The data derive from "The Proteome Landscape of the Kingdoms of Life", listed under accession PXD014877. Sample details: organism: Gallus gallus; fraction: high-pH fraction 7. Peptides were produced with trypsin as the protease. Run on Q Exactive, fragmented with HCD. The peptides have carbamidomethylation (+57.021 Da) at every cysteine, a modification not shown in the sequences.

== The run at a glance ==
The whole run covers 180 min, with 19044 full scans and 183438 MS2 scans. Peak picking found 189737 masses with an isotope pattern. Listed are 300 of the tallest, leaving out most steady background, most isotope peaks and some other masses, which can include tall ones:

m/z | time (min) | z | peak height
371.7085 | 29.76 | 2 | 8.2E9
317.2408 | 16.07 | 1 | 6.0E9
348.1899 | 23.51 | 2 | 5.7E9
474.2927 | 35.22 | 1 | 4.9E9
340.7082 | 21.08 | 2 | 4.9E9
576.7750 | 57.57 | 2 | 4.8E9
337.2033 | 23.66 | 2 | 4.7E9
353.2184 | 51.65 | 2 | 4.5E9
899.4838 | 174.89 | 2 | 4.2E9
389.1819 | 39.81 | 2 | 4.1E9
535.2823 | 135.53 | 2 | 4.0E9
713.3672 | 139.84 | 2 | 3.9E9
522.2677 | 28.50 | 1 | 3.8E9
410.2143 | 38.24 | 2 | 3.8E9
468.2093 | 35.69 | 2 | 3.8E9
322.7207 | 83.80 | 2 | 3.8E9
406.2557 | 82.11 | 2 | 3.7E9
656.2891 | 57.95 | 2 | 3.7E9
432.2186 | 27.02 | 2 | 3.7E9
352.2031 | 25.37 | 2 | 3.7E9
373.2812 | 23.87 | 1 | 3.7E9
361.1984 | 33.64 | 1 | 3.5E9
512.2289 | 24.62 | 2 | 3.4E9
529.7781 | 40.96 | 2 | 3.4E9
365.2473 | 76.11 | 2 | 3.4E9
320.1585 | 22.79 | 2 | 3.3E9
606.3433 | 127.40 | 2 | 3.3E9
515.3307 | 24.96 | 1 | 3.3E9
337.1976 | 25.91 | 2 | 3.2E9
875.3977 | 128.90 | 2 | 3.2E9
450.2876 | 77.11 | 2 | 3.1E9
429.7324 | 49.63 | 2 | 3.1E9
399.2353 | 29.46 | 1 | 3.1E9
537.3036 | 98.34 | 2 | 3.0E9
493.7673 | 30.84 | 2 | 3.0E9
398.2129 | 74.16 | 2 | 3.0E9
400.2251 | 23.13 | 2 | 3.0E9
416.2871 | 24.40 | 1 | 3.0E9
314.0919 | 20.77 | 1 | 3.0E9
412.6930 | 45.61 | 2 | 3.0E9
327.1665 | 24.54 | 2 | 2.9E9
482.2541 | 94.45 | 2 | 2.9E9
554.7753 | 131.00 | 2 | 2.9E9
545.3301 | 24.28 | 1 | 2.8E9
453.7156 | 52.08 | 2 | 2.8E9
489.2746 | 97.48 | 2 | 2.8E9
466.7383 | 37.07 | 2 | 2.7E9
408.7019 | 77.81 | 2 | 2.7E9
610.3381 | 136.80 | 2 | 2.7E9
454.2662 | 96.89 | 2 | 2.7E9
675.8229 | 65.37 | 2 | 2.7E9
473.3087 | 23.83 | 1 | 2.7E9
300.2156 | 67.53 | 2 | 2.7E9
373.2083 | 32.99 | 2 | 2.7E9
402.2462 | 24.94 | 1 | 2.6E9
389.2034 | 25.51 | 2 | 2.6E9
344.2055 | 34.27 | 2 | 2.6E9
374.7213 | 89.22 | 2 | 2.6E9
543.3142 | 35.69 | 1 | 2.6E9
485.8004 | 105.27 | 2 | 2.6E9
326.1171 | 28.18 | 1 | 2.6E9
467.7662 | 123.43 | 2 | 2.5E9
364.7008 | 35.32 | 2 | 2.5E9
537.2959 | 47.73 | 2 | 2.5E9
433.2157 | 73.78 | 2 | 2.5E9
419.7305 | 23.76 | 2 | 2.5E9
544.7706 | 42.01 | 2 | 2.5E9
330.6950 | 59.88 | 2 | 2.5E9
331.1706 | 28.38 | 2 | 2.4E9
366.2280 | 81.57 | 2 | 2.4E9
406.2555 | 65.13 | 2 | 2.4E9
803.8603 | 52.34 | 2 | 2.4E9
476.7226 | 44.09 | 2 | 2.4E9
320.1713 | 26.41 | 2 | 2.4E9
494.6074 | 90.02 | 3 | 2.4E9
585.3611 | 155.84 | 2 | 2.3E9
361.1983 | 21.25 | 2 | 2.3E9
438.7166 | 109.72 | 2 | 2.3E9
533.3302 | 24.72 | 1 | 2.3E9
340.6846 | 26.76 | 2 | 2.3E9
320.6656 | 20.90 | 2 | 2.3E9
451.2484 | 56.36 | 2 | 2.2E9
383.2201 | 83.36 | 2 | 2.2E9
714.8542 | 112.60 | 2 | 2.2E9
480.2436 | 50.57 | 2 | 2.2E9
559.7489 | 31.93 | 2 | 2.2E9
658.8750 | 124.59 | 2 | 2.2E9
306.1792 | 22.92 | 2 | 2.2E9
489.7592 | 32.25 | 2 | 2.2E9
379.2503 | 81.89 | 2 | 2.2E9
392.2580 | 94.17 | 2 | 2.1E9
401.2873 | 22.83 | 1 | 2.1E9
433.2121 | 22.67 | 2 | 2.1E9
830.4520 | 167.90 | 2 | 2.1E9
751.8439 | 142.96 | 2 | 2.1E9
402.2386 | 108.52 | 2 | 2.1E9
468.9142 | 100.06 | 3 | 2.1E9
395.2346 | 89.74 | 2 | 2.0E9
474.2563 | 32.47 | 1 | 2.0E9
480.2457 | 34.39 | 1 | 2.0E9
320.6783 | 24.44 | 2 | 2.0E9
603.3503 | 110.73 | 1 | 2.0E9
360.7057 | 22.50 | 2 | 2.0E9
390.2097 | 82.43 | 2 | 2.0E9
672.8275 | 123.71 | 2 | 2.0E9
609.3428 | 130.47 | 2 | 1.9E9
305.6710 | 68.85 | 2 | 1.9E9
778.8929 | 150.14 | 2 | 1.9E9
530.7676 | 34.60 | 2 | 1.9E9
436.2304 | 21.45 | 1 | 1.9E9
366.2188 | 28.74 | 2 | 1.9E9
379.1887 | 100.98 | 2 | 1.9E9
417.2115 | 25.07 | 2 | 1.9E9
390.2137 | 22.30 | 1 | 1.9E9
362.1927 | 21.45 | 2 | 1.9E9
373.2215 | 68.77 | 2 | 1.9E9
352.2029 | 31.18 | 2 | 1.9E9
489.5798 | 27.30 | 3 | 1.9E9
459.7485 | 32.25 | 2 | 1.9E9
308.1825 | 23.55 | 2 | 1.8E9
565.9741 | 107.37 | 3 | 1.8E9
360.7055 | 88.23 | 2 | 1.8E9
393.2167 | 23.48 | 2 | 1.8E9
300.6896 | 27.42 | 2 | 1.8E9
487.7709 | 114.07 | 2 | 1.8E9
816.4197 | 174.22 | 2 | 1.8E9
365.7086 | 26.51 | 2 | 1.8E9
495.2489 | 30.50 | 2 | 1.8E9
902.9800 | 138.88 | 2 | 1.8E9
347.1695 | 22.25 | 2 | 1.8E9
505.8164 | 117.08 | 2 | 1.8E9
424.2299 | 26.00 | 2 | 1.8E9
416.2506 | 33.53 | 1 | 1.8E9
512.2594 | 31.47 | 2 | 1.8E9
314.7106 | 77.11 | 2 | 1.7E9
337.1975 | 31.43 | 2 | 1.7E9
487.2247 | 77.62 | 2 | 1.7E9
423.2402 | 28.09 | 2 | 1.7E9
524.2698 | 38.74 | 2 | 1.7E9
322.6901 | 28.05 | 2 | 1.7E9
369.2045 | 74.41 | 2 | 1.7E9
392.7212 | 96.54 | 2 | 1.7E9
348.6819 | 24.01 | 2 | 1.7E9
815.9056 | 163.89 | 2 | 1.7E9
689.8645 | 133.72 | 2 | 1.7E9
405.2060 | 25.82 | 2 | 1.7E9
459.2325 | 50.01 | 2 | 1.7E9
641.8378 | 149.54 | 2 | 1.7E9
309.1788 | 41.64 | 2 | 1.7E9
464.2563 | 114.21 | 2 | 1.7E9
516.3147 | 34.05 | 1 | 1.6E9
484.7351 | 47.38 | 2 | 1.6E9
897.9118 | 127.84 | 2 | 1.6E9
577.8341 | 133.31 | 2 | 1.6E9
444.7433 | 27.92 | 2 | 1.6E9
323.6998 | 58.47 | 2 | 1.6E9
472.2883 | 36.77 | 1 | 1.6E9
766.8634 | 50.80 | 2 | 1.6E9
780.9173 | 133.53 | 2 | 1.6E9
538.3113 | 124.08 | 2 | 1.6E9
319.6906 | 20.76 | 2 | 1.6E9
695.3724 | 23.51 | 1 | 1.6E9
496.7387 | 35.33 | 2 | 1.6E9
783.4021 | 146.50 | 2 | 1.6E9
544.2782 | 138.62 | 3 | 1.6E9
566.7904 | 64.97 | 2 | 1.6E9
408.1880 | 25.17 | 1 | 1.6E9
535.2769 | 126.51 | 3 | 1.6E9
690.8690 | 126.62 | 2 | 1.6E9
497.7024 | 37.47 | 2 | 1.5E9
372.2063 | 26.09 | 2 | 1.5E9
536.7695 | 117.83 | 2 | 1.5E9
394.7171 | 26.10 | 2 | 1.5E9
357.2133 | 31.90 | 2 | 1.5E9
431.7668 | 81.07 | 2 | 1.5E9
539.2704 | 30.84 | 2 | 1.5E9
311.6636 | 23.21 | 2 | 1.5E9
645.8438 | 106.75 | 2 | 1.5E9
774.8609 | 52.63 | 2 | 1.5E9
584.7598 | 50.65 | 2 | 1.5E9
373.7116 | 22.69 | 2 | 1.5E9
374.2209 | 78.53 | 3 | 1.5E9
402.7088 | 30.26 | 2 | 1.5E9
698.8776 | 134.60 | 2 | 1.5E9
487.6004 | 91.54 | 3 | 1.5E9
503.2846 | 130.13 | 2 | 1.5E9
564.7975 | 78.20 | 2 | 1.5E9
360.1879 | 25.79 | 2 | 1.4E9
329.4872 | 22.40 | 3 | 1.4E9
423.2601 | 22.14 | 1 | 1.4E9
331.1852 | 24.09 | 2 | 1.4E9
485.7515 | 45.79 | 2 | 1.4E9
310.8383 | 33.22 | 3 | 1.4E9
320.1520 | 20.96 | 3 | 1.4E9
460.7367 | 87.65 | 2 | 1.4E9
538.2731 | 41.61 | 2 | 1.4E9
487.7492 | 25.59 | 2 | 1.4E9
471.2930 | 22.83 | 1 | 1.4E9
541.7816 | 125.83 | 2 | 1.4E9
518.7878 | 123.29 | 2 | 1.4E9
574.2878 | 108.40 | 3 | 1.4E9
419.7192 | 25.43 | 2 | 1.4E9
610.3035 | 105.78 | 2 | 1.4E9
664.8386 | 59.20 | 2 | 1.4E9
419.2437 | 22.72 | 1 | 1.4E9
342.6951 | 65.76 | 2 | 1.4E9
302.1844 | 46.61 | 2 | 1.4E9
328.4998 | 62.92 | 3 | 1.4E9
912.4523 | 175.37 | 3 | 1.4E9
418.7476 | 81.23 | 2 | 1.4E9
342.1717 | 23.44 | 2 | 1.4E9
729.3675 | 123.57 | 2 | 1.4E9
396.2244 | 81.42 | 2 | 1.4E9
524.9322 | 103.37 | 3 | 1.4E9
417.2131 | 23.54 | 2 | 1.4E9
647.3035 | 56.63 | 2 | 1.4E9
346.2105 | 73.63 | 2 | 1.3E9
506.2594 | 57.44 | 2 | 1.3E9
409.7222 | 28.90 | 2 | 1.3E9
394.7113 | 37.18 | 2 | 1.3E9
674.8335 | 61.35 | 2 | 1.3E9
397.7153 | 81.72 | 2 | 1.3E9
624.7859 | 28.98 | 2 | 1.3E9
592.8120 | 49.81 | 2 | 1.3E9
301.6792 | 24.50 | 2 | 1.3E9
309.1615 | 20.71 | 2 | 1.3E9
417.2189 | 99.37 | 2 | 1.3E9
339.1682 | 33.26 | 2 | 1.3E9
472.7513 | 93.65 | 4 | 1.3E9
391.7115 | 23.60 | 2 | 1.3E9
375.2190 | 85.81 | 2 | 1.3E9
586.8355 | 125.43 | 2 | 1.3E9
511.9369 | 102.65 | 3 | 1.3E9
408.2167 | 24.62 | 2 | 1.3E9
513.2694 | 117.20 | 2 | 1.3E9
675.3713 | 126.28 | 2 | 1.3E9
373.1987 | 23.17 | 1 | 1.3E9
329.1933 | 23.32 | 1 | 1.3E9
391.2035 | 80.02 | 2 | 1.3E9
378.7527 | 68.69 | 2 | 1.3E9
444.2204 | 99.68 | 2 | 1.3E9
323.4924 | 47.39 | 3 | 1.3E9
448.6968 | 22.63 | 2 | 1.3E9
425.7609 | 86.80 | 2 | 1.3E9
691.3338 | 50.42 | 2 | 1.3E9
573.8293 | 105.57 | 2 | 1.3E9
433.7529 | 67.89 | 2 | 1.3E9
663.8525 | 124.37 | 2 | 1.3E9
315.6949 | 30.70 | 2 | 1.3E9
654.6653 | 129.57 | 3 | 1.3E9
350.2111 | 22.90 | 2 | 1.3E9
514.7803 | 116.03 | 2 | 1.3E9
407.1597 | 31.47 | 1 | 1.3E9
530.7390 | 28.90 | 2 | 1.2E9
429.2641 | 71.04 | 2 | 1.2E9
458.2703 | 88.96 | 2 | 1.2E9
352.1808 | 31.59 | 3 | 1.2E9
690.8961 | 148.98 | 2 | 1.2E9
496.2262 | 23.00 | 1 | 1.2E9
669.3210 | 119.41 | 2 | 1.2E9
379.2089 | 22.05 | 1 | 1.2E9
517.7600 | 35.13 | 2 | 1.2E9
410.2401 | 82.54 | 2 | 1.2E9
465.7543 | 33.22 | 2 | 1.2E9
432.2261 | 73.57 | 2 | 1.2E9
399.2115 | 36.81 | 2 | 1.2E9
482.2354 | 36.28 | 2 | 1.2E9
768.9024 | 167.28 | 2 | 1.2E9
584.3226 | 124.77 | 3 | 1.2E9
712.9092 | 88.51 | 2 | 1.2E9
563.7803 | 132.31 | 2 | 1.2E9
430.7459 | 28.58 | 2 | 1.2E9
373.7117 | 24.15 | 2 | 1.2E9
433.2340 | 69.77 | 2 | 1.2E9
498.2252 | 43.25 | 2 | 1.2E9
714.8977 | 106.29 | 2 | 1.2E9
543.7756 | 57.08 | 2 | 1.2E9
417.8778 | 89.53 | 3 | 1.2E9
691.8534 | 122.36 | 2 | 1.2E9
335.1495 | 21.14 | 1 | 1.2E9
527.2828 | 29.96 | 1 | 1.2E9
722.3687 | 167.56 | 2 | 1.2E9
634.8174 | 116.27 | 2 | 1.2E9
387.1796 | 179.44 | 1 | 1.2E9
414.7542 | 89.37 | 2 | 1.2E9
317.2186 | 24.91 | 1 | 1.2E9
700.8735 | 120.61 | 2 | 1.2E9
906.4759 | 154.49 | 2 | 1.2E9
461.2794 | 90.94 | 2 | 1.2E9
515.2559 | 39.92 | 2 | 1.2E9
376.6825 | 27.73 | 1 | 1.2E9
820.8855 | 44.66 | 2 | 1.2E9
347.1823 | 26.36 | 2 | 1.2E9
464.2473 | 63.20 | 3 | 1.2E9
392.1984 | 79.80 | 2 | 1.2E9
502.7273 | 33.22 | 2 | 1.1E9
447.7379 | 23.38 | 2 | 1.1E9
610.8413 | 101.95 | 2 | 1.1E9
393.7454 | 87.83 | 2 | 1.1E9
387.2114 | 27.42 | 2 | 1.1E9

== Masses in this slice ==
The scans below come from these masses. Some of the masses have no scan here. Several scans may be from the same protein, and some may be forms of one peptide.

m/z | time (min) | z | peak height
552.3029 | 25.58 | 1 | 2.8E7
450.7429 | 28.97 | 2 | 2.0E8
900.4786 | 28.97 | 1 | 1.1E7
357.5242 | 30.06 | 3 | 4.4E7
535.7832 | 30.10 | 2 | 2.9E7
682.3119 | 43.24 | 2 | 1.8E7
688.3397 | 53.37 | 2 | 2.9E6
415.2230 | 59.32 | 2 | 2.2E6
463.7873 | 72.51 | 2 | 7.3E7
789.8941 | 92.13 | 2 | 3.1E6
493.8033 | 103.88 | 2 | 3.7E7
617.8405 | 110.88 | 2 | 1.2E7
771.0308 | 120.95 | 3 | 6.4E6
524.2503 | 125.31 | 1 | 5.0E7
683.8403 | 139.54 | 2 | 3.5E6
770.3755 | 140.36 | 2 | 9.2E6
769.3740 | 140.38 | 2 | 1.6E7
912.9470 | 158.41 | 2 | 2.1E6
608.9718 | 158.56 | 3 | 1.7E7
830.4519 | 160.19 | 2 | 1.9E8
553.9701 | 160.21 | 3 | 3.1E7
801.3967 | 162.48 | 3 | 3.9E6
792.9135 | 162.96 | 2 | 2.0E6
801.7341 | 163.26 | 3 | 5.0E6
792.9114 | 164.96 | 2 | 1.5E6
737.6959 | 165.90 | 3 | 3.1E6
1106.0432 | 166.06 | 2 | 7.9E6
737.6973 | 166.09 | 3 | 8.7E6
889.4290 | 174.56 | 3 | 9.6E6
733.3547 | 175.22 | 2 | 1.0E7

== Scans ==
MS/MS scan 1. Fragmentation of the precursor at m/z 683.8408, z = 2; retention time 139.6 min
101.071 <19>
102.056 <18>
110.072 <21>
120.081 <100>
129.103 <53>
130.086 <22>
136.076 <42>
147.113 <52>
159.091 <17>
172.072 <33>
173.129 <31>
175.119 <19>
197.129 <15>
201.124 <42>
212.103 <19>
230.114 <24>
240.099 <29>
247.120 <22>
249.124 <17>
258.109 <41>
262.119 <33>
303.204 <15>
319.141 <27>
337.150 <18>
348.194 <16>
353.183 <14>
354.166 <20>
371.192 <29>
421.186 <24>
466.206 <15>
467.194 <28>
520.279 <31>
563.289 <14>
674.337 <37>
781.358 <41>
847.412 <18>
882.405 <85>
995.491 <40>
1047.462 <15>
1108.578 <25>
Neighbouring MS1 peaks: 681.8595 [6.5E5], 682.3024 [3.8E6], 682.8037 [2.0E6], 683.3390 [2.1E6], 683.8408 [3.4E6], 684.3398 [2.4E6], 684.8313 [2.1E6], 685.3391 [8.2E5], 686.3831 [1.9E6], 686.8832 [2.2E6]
Call: QELLTSMMEGVK as its M+1 isotope
Confidence: 99%
Source protein: Telomere length regulation protein TEL2 homolog (TELO2, A0A8V0Z0P5)
Fragment assignments: 101.07 (a1) | 102.06 (imm. E) | 129.10 (y1-H2O) | 130.09 (y1-NH3) | 147.11 (y1) | 230.11 (a2) | 240.10 (b2-H2O) | 258.11 (b2) | 303.20 (y3) | 353.18 (b3-H2O) | 354.17 (b3-NH3) | 371.19 (b3) | 563.29 (y5) | 674.34 (parent-H2O++) | 781.36 (y7) | 882.41 (y8) | 995.49 (y9) | 1108.58 (y10)

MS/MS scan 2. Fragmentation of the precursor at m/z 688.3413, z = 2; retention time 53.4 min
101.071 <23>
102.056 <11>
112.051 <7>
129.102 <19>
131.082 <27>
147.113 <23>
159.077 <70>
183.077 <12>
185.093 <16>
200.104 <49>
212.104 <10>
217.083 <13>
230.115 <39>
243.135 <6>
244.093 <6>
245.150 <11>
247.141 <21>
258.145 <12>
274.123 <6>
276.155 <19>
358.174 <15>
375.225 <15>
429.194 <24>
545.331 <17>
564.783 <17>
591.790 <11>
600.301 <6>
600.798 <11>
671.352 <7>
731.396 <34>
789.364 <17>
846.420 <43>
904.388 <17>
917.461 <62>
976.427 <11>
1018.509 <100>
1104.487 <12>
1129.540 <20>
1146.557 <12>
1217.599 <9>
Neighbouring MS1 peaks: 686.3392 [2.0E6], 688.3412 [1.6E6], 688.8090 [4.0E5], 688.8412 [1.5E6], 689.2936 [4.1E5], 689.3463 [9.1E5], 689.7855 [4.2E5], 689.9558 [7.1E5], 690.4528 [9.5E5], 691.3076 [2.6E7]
Call: SAAQTADGEGLVEK
Confidence: 99%
Source protein: Exportin-5 (XPO5, F1NBL6)
Fragment assignments: 101.07 (imm. Q) | 102.06 (imm. E) | 129.10 (y1-H2O) | 131.08 (a2) | 147.11 (y1) | 159.08 (b2) | 200.10 (internal AQ) | 212.10 (b3-H2O) | 230.12 (b3) | 244.09 (internal ADG) | 258.15 (y2-H2O) | 276.16 (y2) | 358.17 (b4) | 375.23 (y3) | 545.33 (y5) | 564.78 (y11-H2O++) | 600.30 (y12-H2O++) | 600.80 (y12-NH3++) | 731.40 (y7) | 846.42 (y8) | 917.46 (y9) | 1018.51 (y10) | 1129.54 (y11-NH3) | 1146.56 (y11) | 1217.60 (y12)

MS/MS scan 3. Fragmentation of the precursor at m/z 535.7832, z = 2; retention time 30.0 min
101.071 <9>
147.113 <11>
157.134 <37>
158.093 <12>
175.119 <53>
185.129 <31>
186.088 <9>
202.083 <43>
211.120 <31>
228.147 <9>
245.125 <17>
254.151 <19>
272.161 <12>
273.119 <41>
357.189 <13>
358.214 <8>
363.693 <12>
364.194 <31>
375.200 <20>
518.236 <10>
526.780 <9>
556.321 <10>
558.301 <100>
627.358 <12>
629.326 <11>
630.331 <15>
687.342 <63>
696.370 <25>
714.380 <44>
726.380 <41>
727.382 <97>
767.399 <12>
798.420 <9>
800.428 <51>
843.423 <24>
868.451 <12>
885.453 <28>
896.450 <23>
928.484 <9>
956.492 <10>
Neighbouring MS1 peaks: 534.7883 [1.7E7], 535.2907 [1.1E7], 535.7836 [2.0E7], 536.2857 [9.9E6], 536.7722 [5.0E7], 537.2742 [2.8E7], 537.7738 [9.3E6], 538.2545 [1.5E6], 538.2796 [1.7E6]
Call: AREPLEAER
Confidence: 99%
Source protein: Tyrosine--tRNA ligase (YARS2, A0A8V0YBV3)
Fragment assignments: 158.09 (y1-NH3) | 175.12 (y1) | 211.12 (b2-NH3) | 228.15 (b2) | 357.19 (b3) | 375.20 (y3) | 526.78 (parent-H2O++) | 696.37 (b6) | 714.38 (y6) | 767.40 (b7) | 843.42 (y7) | 868.45 (a8) | 896.45 (b8)
Another precursor seems to contribute: SGGAIEPQGTR, 2+, precursor 536.77. Ions: 202.08 (b3) | 273.12 (b4) | 558.30 (y5) | 687.34 (y6) | 800.43 (y7) | 928.48 (y9)

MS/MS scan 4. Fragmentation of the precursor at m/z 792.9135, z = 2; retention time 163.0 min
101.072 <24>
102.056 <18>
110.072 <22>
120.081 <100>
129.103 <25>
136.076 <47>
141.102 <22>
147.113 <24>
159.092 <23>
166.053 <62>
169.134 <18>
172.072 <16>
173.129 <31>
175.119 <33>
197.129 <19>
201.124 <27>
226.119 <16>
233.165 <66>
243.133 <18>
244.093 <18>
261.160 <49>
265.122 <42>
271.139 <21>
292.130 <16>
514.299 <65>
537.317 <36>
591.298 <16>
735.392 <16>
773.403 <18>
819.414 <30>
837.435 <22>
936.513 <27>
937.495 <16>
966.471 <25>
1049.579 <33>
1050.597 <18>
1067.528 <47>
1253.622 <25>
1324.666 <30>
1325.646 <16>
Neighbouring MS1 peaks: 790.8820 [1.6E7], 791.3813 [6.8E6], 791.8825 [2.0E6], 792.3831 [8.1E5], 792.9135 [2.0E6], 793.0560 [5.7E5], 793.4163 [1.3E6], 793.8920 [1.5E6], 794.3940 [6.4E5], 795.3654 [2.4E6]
Call: LFASVTFEVVEESK
Confidence: 99%
Source protein: Exportin-5 (XPO5, F1NBL6)
Fragment assignments: 102.06 (imm. E) | 120.08 (imm. F) | 129.10 (y1-H2O) | 147.11 (y1) | 233.17 (a2) | 261.16 (b2) | 591.30 (y5) | 819.41 (y7) | 966.47 (y8) | 1067.53 (y9) | 1253.62 (y11) | 1324.67 (y12)

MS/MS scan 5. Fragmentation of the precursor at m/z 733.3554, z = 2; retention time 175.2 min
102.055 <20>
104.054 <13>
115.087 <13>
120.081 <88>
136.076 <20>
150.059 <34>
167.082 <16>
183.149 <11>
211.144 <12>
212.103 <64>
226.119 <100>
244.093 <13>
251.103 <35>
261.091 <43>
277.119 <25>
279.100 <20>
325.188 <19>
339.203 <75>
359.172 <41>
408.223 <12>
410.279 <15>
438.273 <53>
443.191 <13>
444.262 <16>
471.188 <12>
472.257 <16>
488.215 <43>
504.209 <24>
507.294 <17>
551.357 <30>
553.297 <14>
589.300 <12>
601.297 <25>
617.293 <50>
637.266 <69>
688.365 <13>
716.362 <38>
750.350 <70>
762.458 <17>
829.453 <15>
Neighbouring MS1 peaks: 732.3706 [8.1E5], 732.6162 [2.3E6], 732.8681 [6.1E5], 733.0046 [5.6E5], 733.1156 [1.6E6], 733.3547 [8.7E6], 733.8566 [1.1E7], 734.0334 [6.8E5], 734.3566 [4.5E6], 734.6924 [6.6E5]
Call: DYPQLVLPNFEM
Confidence: 99%
Source protein: Exportin-5 (XPO5, F1NBL6)
Fragment assignments: 102.06 (imm. E) | 104.05 (imm. M) | 120.08 (imm. F) | 136.08 (imm. Y) | 150.06 (y1) | 183.15 (internal LP-CO) | 211.14 (internal LP) | 212.10 (internal PN) | 226.12 (internal PQ) | 251.10 (a2) | 261.09 (b2-H2O) | 277.12 (internal FE) | 279.10 (b2) | 325.19 (internal LPN) | 339.20 (internal PQL) | 359.17 (internal PNF) | 438.27 (internal PQLV) | 472.26 (internal LPNF) | 488.22 (internal PNFE) | 504.21 (b4) | 551.36 (internal PQLVL) | 589.30 (a5) | 617.29 (b5) | 637.27 (y5) | 688.37 (a6) | 716.36 (b6) | 750.35 (y6) | 829.45 (b7)

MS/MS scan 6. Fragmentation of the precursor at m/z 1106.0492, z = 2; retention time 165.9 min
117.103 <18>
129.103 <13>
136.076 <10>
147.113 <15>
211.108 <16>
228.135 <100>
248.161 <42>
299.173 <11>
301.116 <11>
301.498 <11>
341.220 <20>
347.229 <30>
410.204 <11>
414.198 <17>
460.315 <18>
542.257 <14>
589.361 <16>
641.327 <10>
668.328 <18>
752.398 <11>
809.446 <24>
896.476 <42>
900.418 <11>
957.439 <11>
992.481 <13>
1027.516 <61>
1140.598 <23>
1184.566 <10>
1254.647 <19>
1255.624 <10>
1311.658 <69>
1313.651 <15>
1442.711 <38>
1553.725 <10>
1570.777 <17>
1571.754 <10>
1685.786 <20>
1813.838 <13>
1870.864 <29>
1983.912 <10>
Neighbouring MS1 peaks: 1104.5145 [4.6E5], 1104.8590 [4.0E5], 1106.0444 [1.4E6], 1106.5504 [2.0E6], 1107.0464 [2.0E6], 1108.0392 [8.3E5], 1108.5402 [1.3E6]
Call: VQLGGADQMGNIMSGYELVTK
Confidence: 90%
Source protein: Tyrosine--tRNA ligase (YARS2, A0A8V0YBV3)
Fragment assignments: 129.10 (y1-H2O) | 136.08 (imm. Y) | 147.11 (y1) | 211.11 (b2-NH3) | 228.14 (b2) | 248.16 (y2) | 299.17 (internal QLG) | 301.12 (internal GGAD) | 341.22 (b3) | 347.23 (y3) | 460.32 (y4) | 589.36 (y5) | 641.33 (b7) | 809.45 (y7) | 896.48 (y8) | 900.42 (b9) | 957.44 (b10) | 992.48 (y19++) | 1027.52 (y9) | 1140.60 (y10) | 1184.57 (b12) | 1254.65 (y11) | 1311.66 (y12) | 1442.71 (y13) | 1553.73 (y14-NH3) | 1570.78 (y14) | 1685.79 (y15) | 1813.84 (y17) | 1870.86 (y18) | 1983.91 (y19)

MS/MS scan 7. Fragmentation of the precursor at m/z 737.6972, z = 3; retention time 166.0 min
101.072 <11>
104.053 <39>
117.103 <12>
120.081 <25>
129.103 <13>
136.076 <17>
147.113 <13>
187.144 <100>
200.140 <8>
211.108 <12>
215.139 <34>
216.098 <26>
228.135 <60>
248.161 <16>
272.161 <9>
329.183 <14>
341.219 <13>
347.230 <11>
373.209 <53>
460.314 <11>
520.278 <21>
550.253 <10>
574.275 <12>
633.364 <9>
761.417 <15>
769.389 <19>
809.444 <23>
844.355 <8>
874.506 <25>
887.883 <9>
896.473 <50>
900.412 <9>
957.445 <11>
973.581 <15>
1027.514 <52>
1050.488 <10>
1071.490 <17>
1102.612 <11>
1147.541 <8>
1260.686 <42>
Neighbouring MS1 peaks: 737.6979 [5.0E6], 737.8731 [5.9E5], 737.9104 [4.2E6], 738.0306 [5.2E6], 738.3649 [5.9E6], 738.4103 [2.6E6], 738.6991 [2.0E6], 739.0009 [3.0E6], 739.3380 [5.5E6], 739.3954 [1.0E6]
Same neutral mass as scan 6, in a different charge state and at about the same time. Shared peaks include that scan's b10, y1, y2, y3, y4, y7, y8 and y9.
Call: VQLGGADQMGNIMSGYELVTK
Confidence: 99%
Source protein: Tyrosine--tRNA ligase (YARS2, A0A8V0YBV3)
Fragment assignments: 101.07 (imm. Q) | 104.05 (imm. M) | 129.10 (y1-H2O) | 136.08 (imm. Y) | 147.11 (y1) | 200.14 (a2) | 211.11 (b2-NH3) | 228.14 (b2) | 248.16 (y2) | 341.22 (b3) | 347.23 (y3) | 460.31 (y4) | 769.39 (b8) | 809.44 (y7) | 896.47 (y8) | 957.45 (b10) | 1027.51 (y9) | 1071.49 (b11)

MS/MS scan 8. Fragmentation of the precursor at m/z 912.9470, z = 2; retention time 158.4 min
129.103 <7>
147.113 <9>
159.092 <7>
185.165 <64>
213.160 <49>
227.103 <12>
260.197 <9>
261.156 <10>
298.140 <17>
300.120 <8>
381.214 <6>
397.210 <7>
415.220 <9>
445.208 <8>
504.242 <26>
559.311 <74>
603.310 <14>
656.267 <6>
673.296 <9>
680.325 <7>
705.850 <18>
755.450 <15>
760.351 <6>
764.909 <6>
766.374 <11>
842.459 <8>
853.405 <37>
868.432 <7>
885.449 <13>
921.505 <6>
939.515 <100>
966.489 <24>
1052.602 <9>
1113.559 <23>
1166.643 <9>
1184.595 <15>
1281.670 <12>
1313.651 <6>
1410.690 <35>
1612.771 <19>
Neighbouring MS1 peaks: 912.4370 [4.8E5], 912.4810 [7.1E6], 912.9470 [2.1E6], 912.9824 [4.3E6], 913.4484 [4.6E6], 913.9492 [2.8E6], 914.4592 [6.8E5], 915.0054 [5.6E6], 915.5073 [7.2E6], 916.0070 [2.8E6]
Call: VLSDPEAFISYVGADNK
Confidence: 90%
Source protein: Exportin-5 (XPO5, F1NBL6)
Fragment assignments: 129.10 (y1-H2O) | 147.11 (y1) | 185.17 (a2) | 213.16 (b2) | 227.10 (internal PE) | 261.16 (y2) | 298.14 (internal PEA) | 300.12 (internal SDP) | 397.21 (b4-H2O) | 415.22 (b4) | 445.21 (internal PEAF) | 504.24 (y5) | 603.31 (y6) | 705.85 (y13++) | 766.37 (y7) | 853.41 (y8) | 966.49 (y9) | 1113.56 (y10) | 1184.60 (y11) | 1313.65 (y12) | 1410.69 (y13)

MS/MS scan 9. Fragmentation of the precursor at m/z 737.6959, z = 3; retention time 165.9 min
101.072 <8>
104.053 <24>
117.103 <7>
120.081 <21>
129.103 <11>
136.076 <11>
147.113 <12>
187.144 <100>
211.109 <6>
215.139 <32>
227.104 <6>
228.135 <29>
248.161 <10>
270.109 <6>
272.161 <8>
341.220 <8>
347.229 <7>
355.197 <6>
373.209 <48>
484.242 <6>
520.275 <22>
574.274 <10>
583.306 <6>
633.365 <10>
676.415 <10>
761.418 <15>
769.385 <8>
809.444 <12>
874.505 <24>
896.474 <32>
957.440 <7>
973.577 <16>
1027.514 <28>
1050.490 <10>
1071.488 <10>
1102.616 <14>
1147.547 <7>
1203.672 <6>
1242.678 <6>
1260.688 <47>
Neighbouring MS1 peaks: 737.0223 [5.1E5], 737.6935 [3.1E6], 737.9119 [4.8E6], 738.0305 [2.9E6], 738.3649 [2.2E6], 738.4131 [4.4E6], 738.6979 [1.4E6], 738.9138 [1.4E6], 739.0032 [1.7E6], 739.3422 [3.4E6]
The same precursor as scan 7 and at about the same time. Recurring here: scan 7's b10, b11, y1, y2, y3, y7, y8 and y9.
Call: VQLGGADQMGNIMSGYELVTK
Confidence: 99%
Source protein: Tyrosine--tRNA ligase (YARS2, A0A8V0YBV3)
Fragment assignments: 101.07 (imm. Q) | 104.05 (imm. M) | 129.10 (y1-H2O) | 136.08 (imm. Y) | 147.11 (y1) | 211.11 (b2-NH3) | 228.14 (b2) | 248.16 (y2) | 341.22 (b3) | 347.23 (y3) | 769.39 (b8) | 809.44 (y7) | 896.47 (y8) | 957.44 (b10) | 1027.51 (y9) | 1071.49 (b11)

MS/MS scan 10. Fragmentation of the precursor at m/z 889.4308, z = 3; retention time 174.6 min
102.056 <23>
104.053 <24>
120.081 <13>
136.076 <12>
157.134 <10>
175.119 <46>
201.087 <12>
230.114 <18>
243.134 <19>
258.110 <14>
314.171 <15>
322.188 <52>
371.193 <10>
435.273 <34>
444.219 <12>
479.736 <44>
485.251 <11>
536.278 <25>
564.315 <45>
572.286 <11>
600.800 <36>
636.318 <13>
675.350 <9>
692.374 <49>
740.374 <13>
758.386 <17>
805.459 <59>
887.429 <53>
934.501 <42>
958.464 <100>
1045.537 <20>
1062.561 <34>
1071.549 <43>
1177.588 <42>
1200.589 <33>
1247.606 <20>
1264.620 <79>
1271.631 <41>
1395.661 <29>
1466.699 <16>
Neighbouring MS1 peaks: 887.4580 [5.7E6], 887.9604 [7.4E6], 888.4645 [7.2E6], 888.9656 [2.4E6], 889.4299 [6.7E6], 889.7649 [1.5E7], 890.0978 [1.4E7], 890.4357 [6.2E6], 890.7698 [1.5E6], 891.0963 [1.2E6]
Call: ALYHSSVEALEAMSDQELQELFR
Confidence: 99%
Source protein: Tyrosine--tRNA ligase (YARS2, A0A8V0YBV3)
Fragment assignments: 102.06 (imm. E) | 104.05 (imm. M) | 120.08 (imm. F) | 136.08 (imm. Y) | 157.13 (a2) | 175.12 (y1) | 201.09 (internal EA) | 230.11 (internal QE-CO) | 243.13 (internal LE) | 258.11 (internal QE) | 314.17 (internal EAL) | 322.19 (y2) | 371.19 (internal QEL) | 435.27 (y3) | 444.22 (b8++) | 479.74 (b9++) | 485.25 (b4) | 536.28 (b10++) | 564.32 (y4) | 572.29 (b5) | 600.80 (b11++) | 636.32 (b12++) | 675.35 (y5-NH3) | 692.37 (y5) | 740.37 (b7-H2O) | 758.39 (b7) | 805.46 (y6) | 887.43 (b8) | 934.50 (y7) | 958.46 (b9) | 1045.54 (y8-NH3) | 1062.56 (y8) | 1071.55 (b10) | 1177.59 (y9) | 1200.59 (b11) | 1264.62 (y10) | 1271.63 (b12) | 1395.66 (y11) | 1466.70 (y12)

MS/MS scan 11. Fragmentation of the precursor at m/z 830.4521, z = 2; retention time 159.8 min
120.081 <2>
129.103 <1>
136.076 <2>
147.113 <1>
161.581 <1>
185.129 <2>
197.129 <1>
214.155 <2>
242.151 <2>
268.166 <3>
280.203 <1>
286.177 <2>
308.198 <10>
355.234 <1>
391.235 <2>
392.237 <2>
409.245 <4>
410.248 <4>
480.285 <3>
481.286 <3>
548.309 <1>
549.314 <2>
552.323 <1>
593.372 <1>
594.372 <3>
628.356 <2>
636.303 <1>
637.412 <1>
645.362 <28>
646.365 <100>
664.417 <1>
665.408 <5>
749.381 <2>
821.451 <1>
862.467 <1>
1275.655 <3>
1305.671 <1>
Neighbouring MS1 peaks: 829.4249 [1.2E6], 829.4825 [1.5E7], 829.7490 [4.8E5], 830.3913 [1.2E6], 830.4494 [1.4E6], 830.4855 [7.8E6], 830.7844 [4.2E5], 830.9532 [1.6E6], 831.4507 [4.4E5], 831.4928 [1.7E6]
Call: QLLSNELLLTQMEK
Confidence: 90%
Source protein: Exportin-5 (XPO5, F1NBL6)
Fragment assignments: 129.10 (y1-H2O) | 147.11 (y1) | 214.16 (a2) | 242.15 (b2) | 355.23 (b3) | 636.30 (y5) | 749.38 (y6) | 821.45 (parent-H2O++) | 862.47 (y7) | 1305.67 (y11)

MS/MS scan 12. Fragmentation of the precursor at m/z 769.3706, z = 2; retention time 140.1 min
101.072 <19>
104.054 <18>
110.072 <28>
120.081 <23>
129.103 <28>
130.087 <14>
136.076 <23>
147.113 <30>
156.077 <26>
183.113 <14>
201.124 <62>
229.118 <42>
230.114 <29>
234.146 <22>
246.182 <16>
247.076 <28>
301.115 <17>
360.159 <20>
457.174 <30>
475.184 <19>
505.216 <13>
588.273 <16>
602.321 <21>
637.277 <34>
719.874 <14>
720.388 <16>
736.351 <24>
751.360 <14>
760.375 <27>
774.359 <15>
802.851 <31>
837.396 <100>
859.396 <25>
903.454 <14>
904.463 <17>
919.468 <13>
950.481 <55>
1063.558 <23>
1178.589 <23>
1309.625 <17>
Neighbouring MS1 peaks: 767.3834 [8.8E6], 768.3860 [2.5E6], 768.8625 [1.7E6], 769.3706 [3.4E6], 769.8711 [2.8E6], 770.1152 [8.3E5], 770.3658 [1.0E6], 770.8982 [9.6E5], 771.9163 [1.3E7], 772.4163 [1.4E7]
Call: EVMDLITVCCVAK
Confidence: 90%
Source protein: Exportin-5 (XPO5, F1NBL6)
Fragment assignments: 104.05 (imm. M) | 129.10 (y1-H2O) | 130.09 (y1-NH3) | 147.11 (y1) | 201.12 (a2) | 229.12 (b2) | 247.08 (internal MD) | 360.16 (b3) | 457.17 (b4-H2O) | 475.18 (b4) | 588.27 (b5) | 637.28 (y5) | 736.35 (y6) | 760.38 (parent-H2O++) | 837.40 (y7) | 950.48 (y8) | 1063.56 (y9) | 1178.59 (y10) | 1309.63 (y11)

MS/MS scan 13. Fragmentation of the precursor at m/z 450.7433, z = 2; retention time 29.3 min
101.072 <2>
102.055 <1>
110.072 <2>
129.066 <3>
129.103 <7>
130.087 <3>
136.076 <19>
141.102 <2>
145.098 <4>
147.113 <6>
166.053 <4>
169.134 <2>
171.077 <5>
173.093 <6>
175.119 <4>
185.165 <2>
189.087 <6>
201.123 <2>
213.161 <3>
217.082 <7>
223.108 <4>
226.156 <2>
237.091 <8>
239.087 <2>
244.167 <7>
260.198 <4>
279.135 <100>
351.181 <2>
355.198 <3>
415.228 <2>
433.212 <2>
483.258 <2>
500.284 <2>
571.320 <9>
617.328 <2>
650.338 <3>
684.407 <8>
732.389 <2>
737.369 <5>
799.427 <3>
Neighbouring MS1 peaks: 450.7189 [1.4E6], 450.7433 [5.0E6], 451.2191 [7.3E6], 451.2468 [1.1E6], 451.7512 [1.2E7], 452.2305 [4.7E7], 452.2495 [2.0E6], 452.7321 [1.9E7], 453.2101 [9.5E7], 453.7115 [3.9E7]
Call: TDLAQQPK
Confidence: 99%
Source protein: Exportin-5 (XPO5, F1NBL6)
Fragment assignments: 101.07 (imm. Q) | 129.10 (y1-H2O) | 130.09 (y1-NH3) | 147.11 (y1) | 189.09 (a2) | 217.08 (b2) | 226.16 (y2-H2O) | 244.17 (y2) | 355.20 (y3-NH3) | 483.26 (y4-NH3) | 500.28 (y4) | 571.32 (y5) | 684.41 (y6) | 799.43 (y7)

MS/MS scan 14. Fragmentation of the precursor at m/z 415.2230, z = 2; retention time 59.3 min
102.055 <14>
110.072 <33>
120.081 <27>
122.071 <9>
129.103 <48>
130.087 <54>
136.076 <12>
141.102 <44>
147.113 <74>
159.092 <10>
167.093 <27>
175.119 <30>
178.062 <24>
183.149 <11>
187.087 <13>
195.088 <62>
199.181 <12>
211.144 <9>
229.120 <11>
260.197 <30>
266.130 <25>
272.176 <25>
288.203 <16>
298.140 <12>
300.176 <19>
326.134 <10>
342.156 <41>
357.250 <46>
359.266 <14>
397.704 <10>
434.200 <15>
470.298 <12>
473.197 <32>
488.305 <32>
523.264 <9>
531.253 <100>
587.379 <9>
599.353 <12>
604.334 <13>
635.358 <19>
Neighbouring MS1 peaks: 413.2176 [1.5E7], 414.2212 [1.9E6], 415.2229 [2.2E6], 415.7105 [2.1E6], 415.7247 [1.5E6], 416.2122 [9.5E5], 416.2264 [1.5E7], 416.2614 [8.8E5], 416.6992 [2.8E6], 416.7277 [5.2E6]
Call: GHFMPLK
Confidence: 80%
Alternative assignments: other (confidence 20%)
Source protein: Gluconokinase (IDNK, A0A8V0YSZ2), if the peptide is right
Fragment assignments: 110.07 (imm. H) | 120.08 (imm. F) | 129.10 (y1-H2O) | 130.09 (y1-NH3) | 147.11 (y1) | 167.09 (a2) | 183.15 (internal PL-CO) | 195.09 (b2) | 211.14 (internal PL) | 260.20 (y2) | 342.16 (b3) | 357.25 (y3) | 473.20 (b4) | 635.36 (y5)

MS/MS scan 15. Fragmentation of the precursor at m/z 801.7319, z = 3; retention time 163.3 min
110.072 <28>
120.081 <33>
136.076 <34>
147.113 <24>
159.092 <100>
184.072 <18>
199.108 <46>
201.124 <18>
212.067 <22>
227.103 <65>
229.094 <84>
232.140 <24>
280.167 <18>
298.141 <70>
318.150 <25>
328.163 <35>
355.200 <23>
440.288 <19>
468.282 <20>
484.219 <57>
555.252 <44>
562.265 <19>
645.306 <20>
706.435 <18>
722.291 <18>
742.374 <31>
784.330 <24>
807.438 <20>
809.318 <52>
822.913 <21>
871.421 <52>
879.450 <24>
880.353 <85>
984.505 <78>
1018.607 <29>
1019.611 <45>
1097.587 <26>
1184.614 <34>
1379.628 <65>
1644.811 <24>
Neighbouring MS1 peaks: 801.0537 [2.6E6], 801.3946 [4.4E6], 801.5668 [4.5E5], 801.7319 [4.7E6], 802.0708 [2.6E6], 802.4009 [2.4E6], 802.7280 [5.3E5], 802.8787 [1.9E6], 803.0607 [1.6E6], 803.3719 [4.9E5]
Call: NNVM[+15.9949]GLISSGTQSILEEESHIK as its M+1 isotope
Confidence: 90%
Source protein: Exportin-5 (XPO5, F1NBL6)
Fragment assignments: 110.07 (imm. H) | 147.11 (y1) | 212.07 (b2-NH3) | 229.09 (b2) | 318.15 (internal M[+15.9949]GL) | 328.16 (b3) | 645.31 (b6) | 742.37 (y6) | 822.91 (y15++) | 871.42 (y7) | 879.45 (y16++) | 984.51 (y8) | 1097.59 (y9) | 1184.61 (y10) | 1644.81 (y15)

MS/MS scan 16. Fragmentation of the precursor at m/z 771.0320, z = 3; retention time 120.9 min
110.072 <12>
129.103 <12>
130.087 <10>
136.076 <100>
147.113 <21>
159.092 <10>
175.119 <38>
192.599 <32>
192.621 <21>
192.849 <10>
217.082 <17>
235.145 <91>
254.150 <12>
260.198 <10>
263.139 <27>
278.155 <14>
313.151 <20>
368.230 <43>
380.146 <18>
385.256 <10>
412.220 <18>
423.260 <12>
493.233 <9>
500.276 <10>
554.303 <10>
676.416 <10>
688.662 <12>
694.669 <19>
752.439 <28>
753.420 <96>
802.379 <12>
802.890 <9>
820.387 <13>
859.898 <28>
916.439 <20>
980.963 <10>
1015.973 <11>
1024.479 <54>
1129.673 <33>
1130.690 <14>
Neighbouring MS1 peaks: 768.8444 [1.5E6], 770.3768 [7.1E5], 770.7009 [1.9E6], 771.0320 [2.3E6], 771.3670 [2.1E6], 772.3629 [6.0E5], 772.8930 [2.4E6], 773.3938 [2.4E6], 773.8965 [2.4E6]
Call: VYSEIDAESDHENLGIDYIK as its M+1 isotope
Confidence: 90%
Source protein: Gem-associated protein 2 (GEMIN2, A0A8V0XY21)
Fragment assignments: 110.07 (imm. H) | 129.10 (y1-H2O) | 130.09 (y1-NH3) | 136.08 (imm. Y) | 147.11 (y1) | 217.08 (internal SE) | 235.15 (a2) | 260.20 (y2) | 263.14 (b2) | 380.15 (internal YSE) | 423.26 (y3) | 493.23 (internal YSEI) | 802.38 (y14++) | 859.90 (y15++) | 916.44 (y16++) | 980.96 (y17++) | 1015.97 (y18-NH3++) | 1024.48 (y18++)

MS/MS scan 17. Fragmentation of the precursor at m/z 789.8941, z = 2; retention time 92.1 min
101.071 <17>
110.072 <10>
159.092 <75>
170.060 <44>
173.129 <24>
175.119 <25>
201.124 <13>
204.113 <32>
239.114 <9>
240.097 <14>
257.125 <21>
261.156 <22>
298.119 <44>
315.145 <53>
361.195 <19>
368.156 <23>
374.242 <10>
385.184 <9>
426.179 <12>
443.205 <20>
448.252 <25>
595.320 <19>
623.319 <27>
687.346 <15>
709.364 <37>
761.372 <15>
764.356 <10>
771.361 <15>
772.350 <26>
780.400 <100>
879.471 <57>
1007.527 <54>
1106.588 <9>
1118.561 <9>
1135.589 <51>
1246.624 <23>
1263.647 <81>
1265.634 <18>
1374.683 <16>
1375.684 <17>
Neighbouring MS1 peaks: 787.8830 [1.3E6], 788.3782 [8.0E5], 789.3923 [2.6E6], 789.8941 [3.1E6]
Call: WQQQQVANFSSVR as its M+1 isotope
Confidence: 99%
Source protein: Gem-associated protein 2 (GEMIN2, A0A8V0XY21)
Fragment assignments: 101.07 (imm. Q) | 159.09 (imm. W) | 175.12 (y1) | 257.13 (internal QQ) | 298.12 (b2-NH3) | 315.15 (b2) | 385.18 (internal QQQ) | 426.18 (b3-NH3) | 443.21 (b3) | 448.25 (y4) | 595.32 (y5) | 623.32 (y11-H2O++) | 687.35 (y12-H2O++) | 709.36 (y6) | 780.40 (y7) | 879.47 (y8) | 1007.53 (y9) | 1118.56 (y10-NH3) | 1135.59 (y10) | 1246.62 (y11-NH3) | 1263.65 (y11) | 1374.68 (y12-NH3) | 1375.68 (y12-NH3 isotope)

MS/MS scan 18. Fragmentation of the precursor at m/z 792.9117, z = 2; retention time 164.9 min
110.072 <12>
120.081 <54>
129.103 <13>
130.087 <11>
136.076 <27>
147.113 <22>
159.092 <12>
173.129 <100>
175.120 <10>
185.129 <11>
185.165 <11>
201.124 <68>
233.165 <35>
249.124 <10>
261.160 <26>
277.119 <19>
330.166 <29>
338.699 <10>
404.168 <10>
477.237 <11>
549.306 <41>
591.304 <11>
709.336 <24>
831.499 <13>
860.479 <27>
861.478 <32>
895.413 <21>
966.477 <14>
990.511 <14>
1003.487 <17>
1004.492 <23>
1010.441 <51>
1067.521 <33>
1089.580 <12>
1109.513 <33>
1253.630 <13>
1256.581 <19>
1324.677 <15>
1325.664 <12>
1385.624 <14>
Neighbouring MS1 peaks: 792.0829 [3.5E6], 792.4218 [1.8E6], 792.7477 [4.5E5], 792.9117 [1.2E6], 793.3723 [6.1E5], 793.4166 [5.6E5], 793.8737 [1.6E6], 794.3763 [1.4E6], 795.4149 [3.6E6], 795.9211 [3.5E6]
Same precursor as scan 4, but 2 min later. The peaks in common include scan 4's b2, y1, y5, y8, y9, y11 and y12.
Call: LFASVTFEVVEESK
Confidence: 90%
Source protein: Exportin-5 (XPO5, F1NBL6)
Fragment assignments: 120.08 (imm. F) | 129.10 (y1-H2O) | 130.09 (y1-NH3) | 147.11 (y1) | 233.17 (a2) | 261.16 (b2) | 477.24 (internal VTFE) | 591.30 (y5) | 966.48 (y8) | 1067.52 (y9) | 1253.63 (y11) | 1324.68 (y12)

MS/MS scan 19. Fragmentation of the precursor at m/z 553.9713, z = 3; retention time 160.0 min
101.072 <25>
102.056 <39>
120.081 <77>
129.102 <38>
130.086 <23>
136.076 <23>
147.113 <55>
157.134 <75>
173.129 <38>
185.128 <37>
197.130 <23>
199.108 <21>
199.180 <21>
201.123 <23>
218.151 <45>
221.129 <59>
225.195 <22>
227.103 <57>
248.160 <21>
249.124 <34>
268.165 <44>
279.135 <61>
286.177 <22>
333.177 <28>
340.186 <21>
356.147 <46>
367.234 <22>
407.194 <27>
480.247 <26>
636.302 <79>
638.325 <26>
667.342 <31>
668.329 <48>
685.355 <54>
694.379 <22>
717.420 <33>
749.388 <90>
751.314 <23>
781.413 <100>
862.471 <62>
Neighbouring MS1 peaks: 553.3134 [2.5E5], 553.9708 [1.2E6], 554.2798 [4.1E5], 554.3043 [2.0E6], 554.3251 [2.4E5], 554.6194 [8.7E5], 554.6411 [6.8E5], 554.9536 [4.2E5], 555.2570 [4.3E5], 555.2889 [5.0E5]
Same neutral mass as scan 11, in a different charge state and at about the same time. Shared peaks include that scan's y1, y5, y6 and y7.
Call: QLLSNELLLTQMEK
Confidence: 90%
Source protein: Exportin-5 (XPO5, F1NBL6)
Fragment assignments: 101.07 (a1) | 102.06 (imm. E) | 129.10 (y1-H2O) | 130.09 (y1-NH3) | 147.11 (y1) | 407.19 (y3) | 636.30 (y5) | 667.34 (b6-H2O) | 668.33 (b6-NH3) | 685.36 (b6) | 749.39 (y6) | 781.41 (b7-NH3) | 862.47 (y7)

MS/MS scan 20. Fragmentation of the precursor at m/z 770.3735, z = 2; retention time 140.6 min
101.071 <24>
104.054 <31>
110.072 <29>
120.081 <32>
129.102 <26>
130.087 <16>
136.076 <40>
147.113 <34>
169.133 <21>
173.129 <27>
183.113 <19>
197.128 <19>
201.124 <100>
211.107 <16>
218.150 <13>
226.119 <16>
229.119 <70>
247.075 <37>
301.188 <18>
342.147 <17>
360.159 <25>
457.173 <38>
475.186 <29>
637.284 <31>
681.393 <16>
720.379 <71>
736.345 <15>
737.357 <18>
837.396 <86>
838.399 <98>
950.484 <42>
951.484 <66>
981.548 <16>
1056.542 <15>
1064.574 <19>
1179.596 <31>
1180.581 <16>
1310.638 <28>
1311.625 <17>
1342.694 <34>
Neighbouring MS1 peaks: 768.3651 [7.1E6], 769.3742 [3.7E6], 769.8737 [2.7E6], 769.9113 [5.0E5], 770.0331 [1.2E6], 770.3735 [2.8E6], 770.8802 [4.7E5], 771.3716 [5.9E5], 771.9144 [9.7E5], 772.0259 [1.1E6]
Call: EVMDLITVCCVAK as its M+2 isotope
Confidence: 90%
Source protein: Exportin-5 (XPO5, F1NBL6)
Fragment assignments: 104.05 (imm. M) | 129.10 (y1-H2O) | 130.09 (y1-NH3) | 147.11 (y1) | 201.12 (a2) | 211.11 (b2-H2O) | 218.15 (y2) | 229.12 (b2) | 247.08 (internal MD) | 342.15 (b3-H2O) | 360.16 (b3) | 457.17 (b4-H2O) | 475.19 (b4) | 637.28 (y5) | 736.35 (y6) | 837.40 (y7) | 838.40 (y7 isotope) | 950.48 (y8) | 951.48 (y8 isotope)

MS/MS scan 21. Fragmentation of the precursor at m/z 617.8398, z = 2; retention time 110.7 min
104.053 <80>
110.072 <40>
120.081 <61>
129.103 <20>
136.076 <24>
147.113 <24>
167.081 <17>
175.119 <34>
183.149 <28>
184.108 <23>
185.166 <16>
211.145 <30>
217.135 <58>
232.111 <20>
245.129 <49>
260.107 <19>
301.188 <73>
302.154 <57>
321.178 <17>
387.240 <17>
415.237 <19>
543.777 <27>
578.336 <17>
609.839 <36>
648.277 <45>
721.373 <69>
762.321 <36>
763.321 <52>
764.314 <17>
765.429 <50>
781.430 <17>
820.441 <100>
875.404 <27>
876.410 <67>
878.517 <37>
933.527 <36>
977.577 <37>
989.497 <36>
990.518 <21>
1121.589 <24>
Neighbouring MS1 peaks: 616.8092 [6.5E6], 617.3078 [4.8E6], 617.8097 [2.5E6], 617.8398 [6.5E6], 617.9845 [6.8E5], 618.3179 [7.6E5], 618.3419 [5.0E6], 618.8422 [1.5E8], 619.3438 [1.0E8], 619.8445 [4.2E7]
Call: LGMIVAESISSK
Confidence: 99%
Source protein: Telomere length regulation protein TEL2 homolog (TELO2, A0A8V0Z0P5)
Fragment assignments: 104.05 (imm. M) | 129.10 (y1-H2O) | 147.11 (y1) | 302.15 (b3) | 321.18 (y3) | 387.24 (a4) | 415.24 (b4) | 721.37 (y7) | 820.44 (y8) | 933.53 (y9) | 1121.59 (y11)

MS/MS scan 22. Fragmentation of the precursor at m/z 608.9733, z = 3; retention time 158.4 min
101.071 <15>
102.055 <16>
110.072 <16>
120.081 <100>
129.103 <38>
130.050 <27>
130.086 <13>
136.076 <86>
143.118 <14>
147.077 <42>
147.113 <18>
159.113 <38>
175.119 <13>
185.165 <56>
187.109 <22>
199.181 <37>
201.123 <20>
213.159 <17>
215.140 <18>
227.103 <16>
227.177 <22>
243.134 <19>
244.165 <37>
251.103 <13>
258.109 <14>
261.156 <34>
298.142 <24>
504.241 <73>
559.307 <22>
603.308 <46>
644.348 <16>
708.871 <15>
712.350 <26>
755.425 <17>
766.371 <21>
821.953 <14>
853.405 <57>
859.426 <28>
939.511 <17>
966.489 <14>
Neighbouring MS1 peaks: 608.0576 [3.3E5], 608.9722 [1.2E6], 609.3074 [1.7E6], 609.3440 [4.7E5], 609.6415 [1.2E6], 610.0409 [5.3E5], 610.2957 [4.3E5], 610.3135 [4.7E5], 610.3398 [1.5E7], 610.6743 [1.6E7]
The same neutral mass as scan 8, in a different charge state and at about the same time. The peaks in common include scan 8's b2, y1, y2, y5, y6, y7, y8 and y9.
Call: VLSDPEAFISYVGADNK
Confidence: 99%
Source protein: Exportin-5 (XPO5, F1NBL6)
Fragment assignments: 102.06 (imm. E) | 120.08 (imm. F) | 129.10 (y1-H2O) | 130.09 (y1-NH3) | 136.08 (imm. Y) | 147.11 (y1) | 185.17 (a2) | 201.12 (internal LS) | 213.16 (b2) | 227.10 (internal PE) | 251.10 (internal SY) | 261.16 (y2) | 298.14 (internal PEA) | 504.24 (y5) | 603.31 (y6) | 712.35 (b7) | 766.37 (y7) | 853.41 (y8) | 859.43 (b8) | 966.49 (y9)

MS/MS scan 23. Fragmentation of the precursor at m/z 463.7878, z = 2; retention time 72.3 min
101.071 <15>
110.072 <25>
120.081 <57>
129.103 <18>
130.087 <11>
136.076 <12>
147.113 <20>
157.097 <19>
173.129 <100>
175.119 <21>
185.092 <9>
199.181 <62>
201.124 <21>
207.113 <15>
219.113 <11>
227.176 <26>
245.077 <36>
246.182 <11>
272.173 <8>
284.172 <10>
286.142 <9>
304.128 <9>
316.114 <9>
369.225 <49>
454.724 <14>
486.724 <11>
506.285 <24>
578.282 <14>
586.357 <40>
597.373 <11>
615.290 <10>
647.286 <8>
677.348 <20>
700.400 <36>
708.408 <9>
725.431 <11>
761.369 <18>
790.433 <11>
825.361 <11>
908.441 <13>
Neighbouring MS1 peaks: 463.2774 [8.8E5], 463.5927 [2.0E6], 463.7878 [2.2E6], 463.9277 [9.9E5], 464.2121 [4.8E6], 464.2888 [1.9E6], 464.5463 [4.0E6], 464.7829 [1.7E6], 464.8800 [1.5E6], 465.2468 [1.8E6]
Call: LLNPTLQK
Confidence: 90%
Source protein: Exportin-5 (XPO5, F1NBL6)
Fragment assignments: 101.07 (imm. Q) | 129.10 (y1-H2O) | 130.09 (y1-NH3) | 147.11 (y1) | 199.18 (a2) | 227.18 (b2) | 586.36 (y5) | 700.40 (y6)

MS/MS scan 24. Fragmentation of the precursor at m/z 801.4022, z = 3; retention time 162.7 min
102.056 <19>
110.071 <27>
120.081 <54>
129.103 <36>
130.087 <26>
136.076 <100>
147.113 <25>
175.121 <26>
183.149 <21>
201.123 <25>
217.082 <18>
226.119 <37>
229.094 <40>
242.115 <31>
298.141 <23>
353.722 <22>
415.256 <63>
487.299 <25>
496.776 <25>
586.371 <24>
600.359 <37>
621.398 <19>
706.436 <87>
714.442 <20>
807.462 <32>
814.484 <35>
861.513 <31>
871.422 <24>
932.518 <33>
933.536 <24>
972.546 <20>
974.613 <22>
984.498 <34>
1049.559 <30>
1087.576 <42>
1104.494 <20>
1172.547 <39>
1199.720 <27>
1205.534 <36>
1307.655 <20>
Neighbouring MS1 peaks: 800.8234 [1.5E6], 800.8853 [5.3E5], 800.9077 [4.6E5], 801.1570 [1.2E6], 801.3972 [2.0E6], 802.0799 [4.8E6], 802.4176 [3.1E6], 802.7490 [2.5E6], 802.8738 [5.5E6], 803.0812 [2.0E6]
Call: NNVM[+15.9949]GLISSGTQSILEEESHIK
Confidence: 60%
Alternative assignments: other (confidence 40%)
Source protein: Exportin-5 (XPO5, F1NBL6), if the peptide is right
Fragment assignments: 102.06 (imm. E) | 110.07 (imm. H) | 129.10 (y1-H2O) | 130.09 (y1-NH3) | 147.11 (y1) | 229.09 (b2) | 871.42 (y7) | 984.50 (y8) | 1087.58 (y20++)

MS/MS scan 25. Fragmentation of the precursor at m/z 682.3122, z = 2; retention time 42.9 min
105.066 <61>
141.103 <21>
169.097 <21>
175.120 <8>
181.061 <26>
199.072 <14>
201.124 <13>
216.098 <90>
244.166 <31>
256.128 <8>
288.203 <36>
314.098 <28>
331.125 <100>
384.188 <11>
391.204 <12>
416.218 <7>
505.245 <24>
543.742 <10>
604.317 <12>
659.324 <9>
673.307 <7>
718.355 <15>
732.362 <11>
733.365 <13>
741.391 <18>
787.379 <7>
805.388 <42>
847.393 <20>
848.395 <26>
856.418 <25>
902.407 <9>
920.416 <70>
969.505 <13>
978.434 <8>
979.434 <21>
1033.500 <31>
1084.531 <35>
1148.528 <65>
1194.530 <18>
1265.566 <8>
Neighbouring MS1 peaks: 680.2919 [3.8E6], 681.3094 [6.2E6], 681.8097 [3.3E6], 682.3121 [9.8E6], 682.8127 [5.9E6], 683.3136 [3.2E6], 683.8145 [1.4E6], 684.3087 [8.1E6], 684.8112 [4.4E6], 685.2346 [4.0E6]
Call: SQDLDSNVNM[+15.9949]PK
Confidence: 99%
Source protein: Gem-associated protein 2 (GEMIN2, A0A8V0XY21)
Fragment assignments: 199.07 (b2-NH3) | 216.10 (b2) | 244.17 (y2) | 314.10 (b3-NH3) | 331.13 (b3) | 391.20 (y3) | 505.25 (y4) | 604.32 (y5) | 673.31 (parent-H2O++) | 718.36 (y6) | 741.39 (y7-CH4SO) | 787.38 (y7-H2O) | 805.39 (y7) | 856.42 (y8-CH4SO) | 902.41 (y8-H2O) | 920.42 (y8) | 969.51 (y9-CH4SO) | 1033.50 (y9) | 1084.53 (y10-CH4SO) | 1148.53 (y10)

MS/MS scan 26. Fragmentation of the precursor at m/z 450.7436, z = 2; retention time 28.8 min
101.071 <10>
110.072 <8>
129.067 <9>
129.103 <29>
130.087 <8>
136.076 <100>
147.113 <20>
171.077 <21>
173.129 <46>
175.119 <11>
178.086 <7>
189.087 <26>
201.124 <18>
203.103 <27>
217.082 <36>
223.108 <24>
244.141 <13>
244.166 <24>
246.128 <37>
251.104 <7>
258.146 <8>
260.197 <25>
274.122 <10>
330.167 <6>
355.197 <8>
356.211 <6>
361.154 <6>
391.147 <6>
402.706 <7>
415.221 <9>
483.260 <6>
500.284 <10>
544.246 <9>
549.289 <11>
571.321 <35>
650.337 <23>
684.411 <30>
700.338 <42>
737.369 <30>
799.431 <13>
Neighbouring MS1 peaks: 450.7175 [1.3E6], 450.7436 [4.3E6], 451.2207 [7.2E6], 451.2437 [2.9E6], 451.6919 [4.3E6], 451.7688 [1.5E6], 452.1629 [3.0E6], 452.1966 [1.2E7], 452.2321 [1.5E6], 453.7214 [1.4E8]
The same precursor as scan 13. Shared peaks include that scan's b2, y1, y2, y4, y5, y6 and y7.
Call: TDLAQQPK
Confidence: 99%
Source protein: Exportin-5 (XPO5, F1NBL6)
Fragment assignments: 101.07 (imm. Q) | 129.10 (y1-H2O) | 130.09 (y1-NH3) | 147.11 (y1) | 189.09 (a2) | 217.08 (b2) | 244.17 (y2) | 330.17 (b3) | 355.20 (y3-NH3) | 483.26 (y4-NH3) | 500.28 (y4) | 571.32 (y5) | 684.41 (y6) | 799.43 (y7)

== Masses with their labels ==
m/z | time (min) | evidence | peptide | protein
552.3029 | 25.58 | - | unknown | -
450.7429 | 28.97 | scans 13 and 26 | TDLAQQPK | XPO5
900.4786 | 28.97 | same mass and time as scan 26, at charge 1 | TDLAQQPK | XPO5
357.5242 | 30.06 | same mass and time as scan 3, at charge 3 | AREPLEAER | YARS2
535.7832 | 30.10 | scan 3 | AREPLEAER | YARS2
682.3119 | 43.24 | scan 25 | SQDLDSNVNM[+15.9949]PK | GEMIN2
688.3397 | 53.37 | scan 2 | SAAQTADGEGLVEK | XPO5
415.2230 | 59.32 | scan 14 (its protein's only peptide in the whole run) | GHFMPLK (uncertain) | IDNK, if the peptide is right (rests on one peptide)
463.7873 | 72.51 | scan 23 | LLNPTLQK | XPO5
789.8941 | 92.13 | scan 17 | WQQQQVANFSSVR as its M+1 isotope | GEMIN2
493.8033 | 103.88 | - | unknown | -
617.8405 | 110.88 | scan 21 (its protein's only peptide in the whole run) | LGMIVAESISSK | TELO2 (rests on one peptide)
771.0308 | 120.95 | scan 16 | VYSEIDAESDHENLGIDYIK as its M+1 isotope | GEMIN2
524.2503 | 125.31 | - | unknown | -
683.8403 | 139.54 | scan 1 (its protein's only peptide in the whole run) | QELLTSMMEGVK as its M+1 isotope | TELO2 (rests on one peptide)
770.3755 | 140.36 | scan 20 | EVMDLITVCCVAK as its M+2 isotope | XPO5
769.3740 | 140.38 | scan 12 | EVMDLITVCCVAK | XPO5
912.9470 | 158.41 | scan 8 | VLSDPEAFISYVGADNK | XPO5
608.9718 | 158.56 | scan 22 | VLSDPEAFISYVGADNK | XPO5
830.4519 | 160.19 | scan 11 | QLLSNELLLTQMEK | XPO5
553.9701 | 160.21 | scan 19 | QLLSNELLLTQMEK | XPO5
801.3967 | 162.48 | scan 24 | NNVM[+15.9949]GLISSGTQSILEEESHIK (uncertain) | XPO5, if the peptide is right
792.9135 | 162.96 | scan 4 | LFASVTFEVVEESK | XPO5
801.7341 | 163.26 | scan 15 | NNVM[+15.9949]GLISSGTQSILEEESHIK as its M+1 isotope | XPO5
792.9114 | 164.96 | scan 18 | LFASVTFEVVEESK | XPO5
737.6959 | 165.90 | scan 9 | VQLGGADQMGNIMSGYELVTK | YARS2
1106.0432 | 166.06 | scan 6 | VQLGGADQMGNIMSGYELVTK | YARS2
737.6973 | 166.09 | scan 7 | VQLGGADQMGNIMSGYELVTK | YARS2
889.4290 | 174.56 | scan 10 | ALYHSSVEALEAMSDQELQELFR | YARS2
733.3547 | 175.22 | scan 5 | DYPQLVLPNFEM | XPO5

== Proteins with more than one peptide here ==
- Scans 1 and 21: 2 peptides of Telomere length regulation protein TEL2 homolog (TELO2, A0A8V0Z0P5). These scans cover residues 358-369 and 382-393 of its 810 residues.
- Scans 2, 4, 5, 8, 11, 12, 13, 15, 18, 19, 20, 22, 23 and 26: 9 peptides of Exportin-5 (XPO5, F1NBL6). These scans cover residues 92-113, 209-216, 301-314, 572-585, 615-626, 633-646, 689-705, 968-980 and 1133-1140 of its 1206 residues. Scan 24 may belong here too.
- Scans 3, 6, 7, 9 and 10: 3 peptides of Tyrosine--tRNA ligase (YARS2, A0A8V0YBV3). These scans cover residues 132-140, 247-267 and 379-401 of its 484 residues.
- Scans 16, 17 and 25: 3 peptides of Gem-associated protein 2 (GEMIN2, A0A8V0XY21). These scans cover residues 110-122, 134-145 and 161-180 of its 287 residues.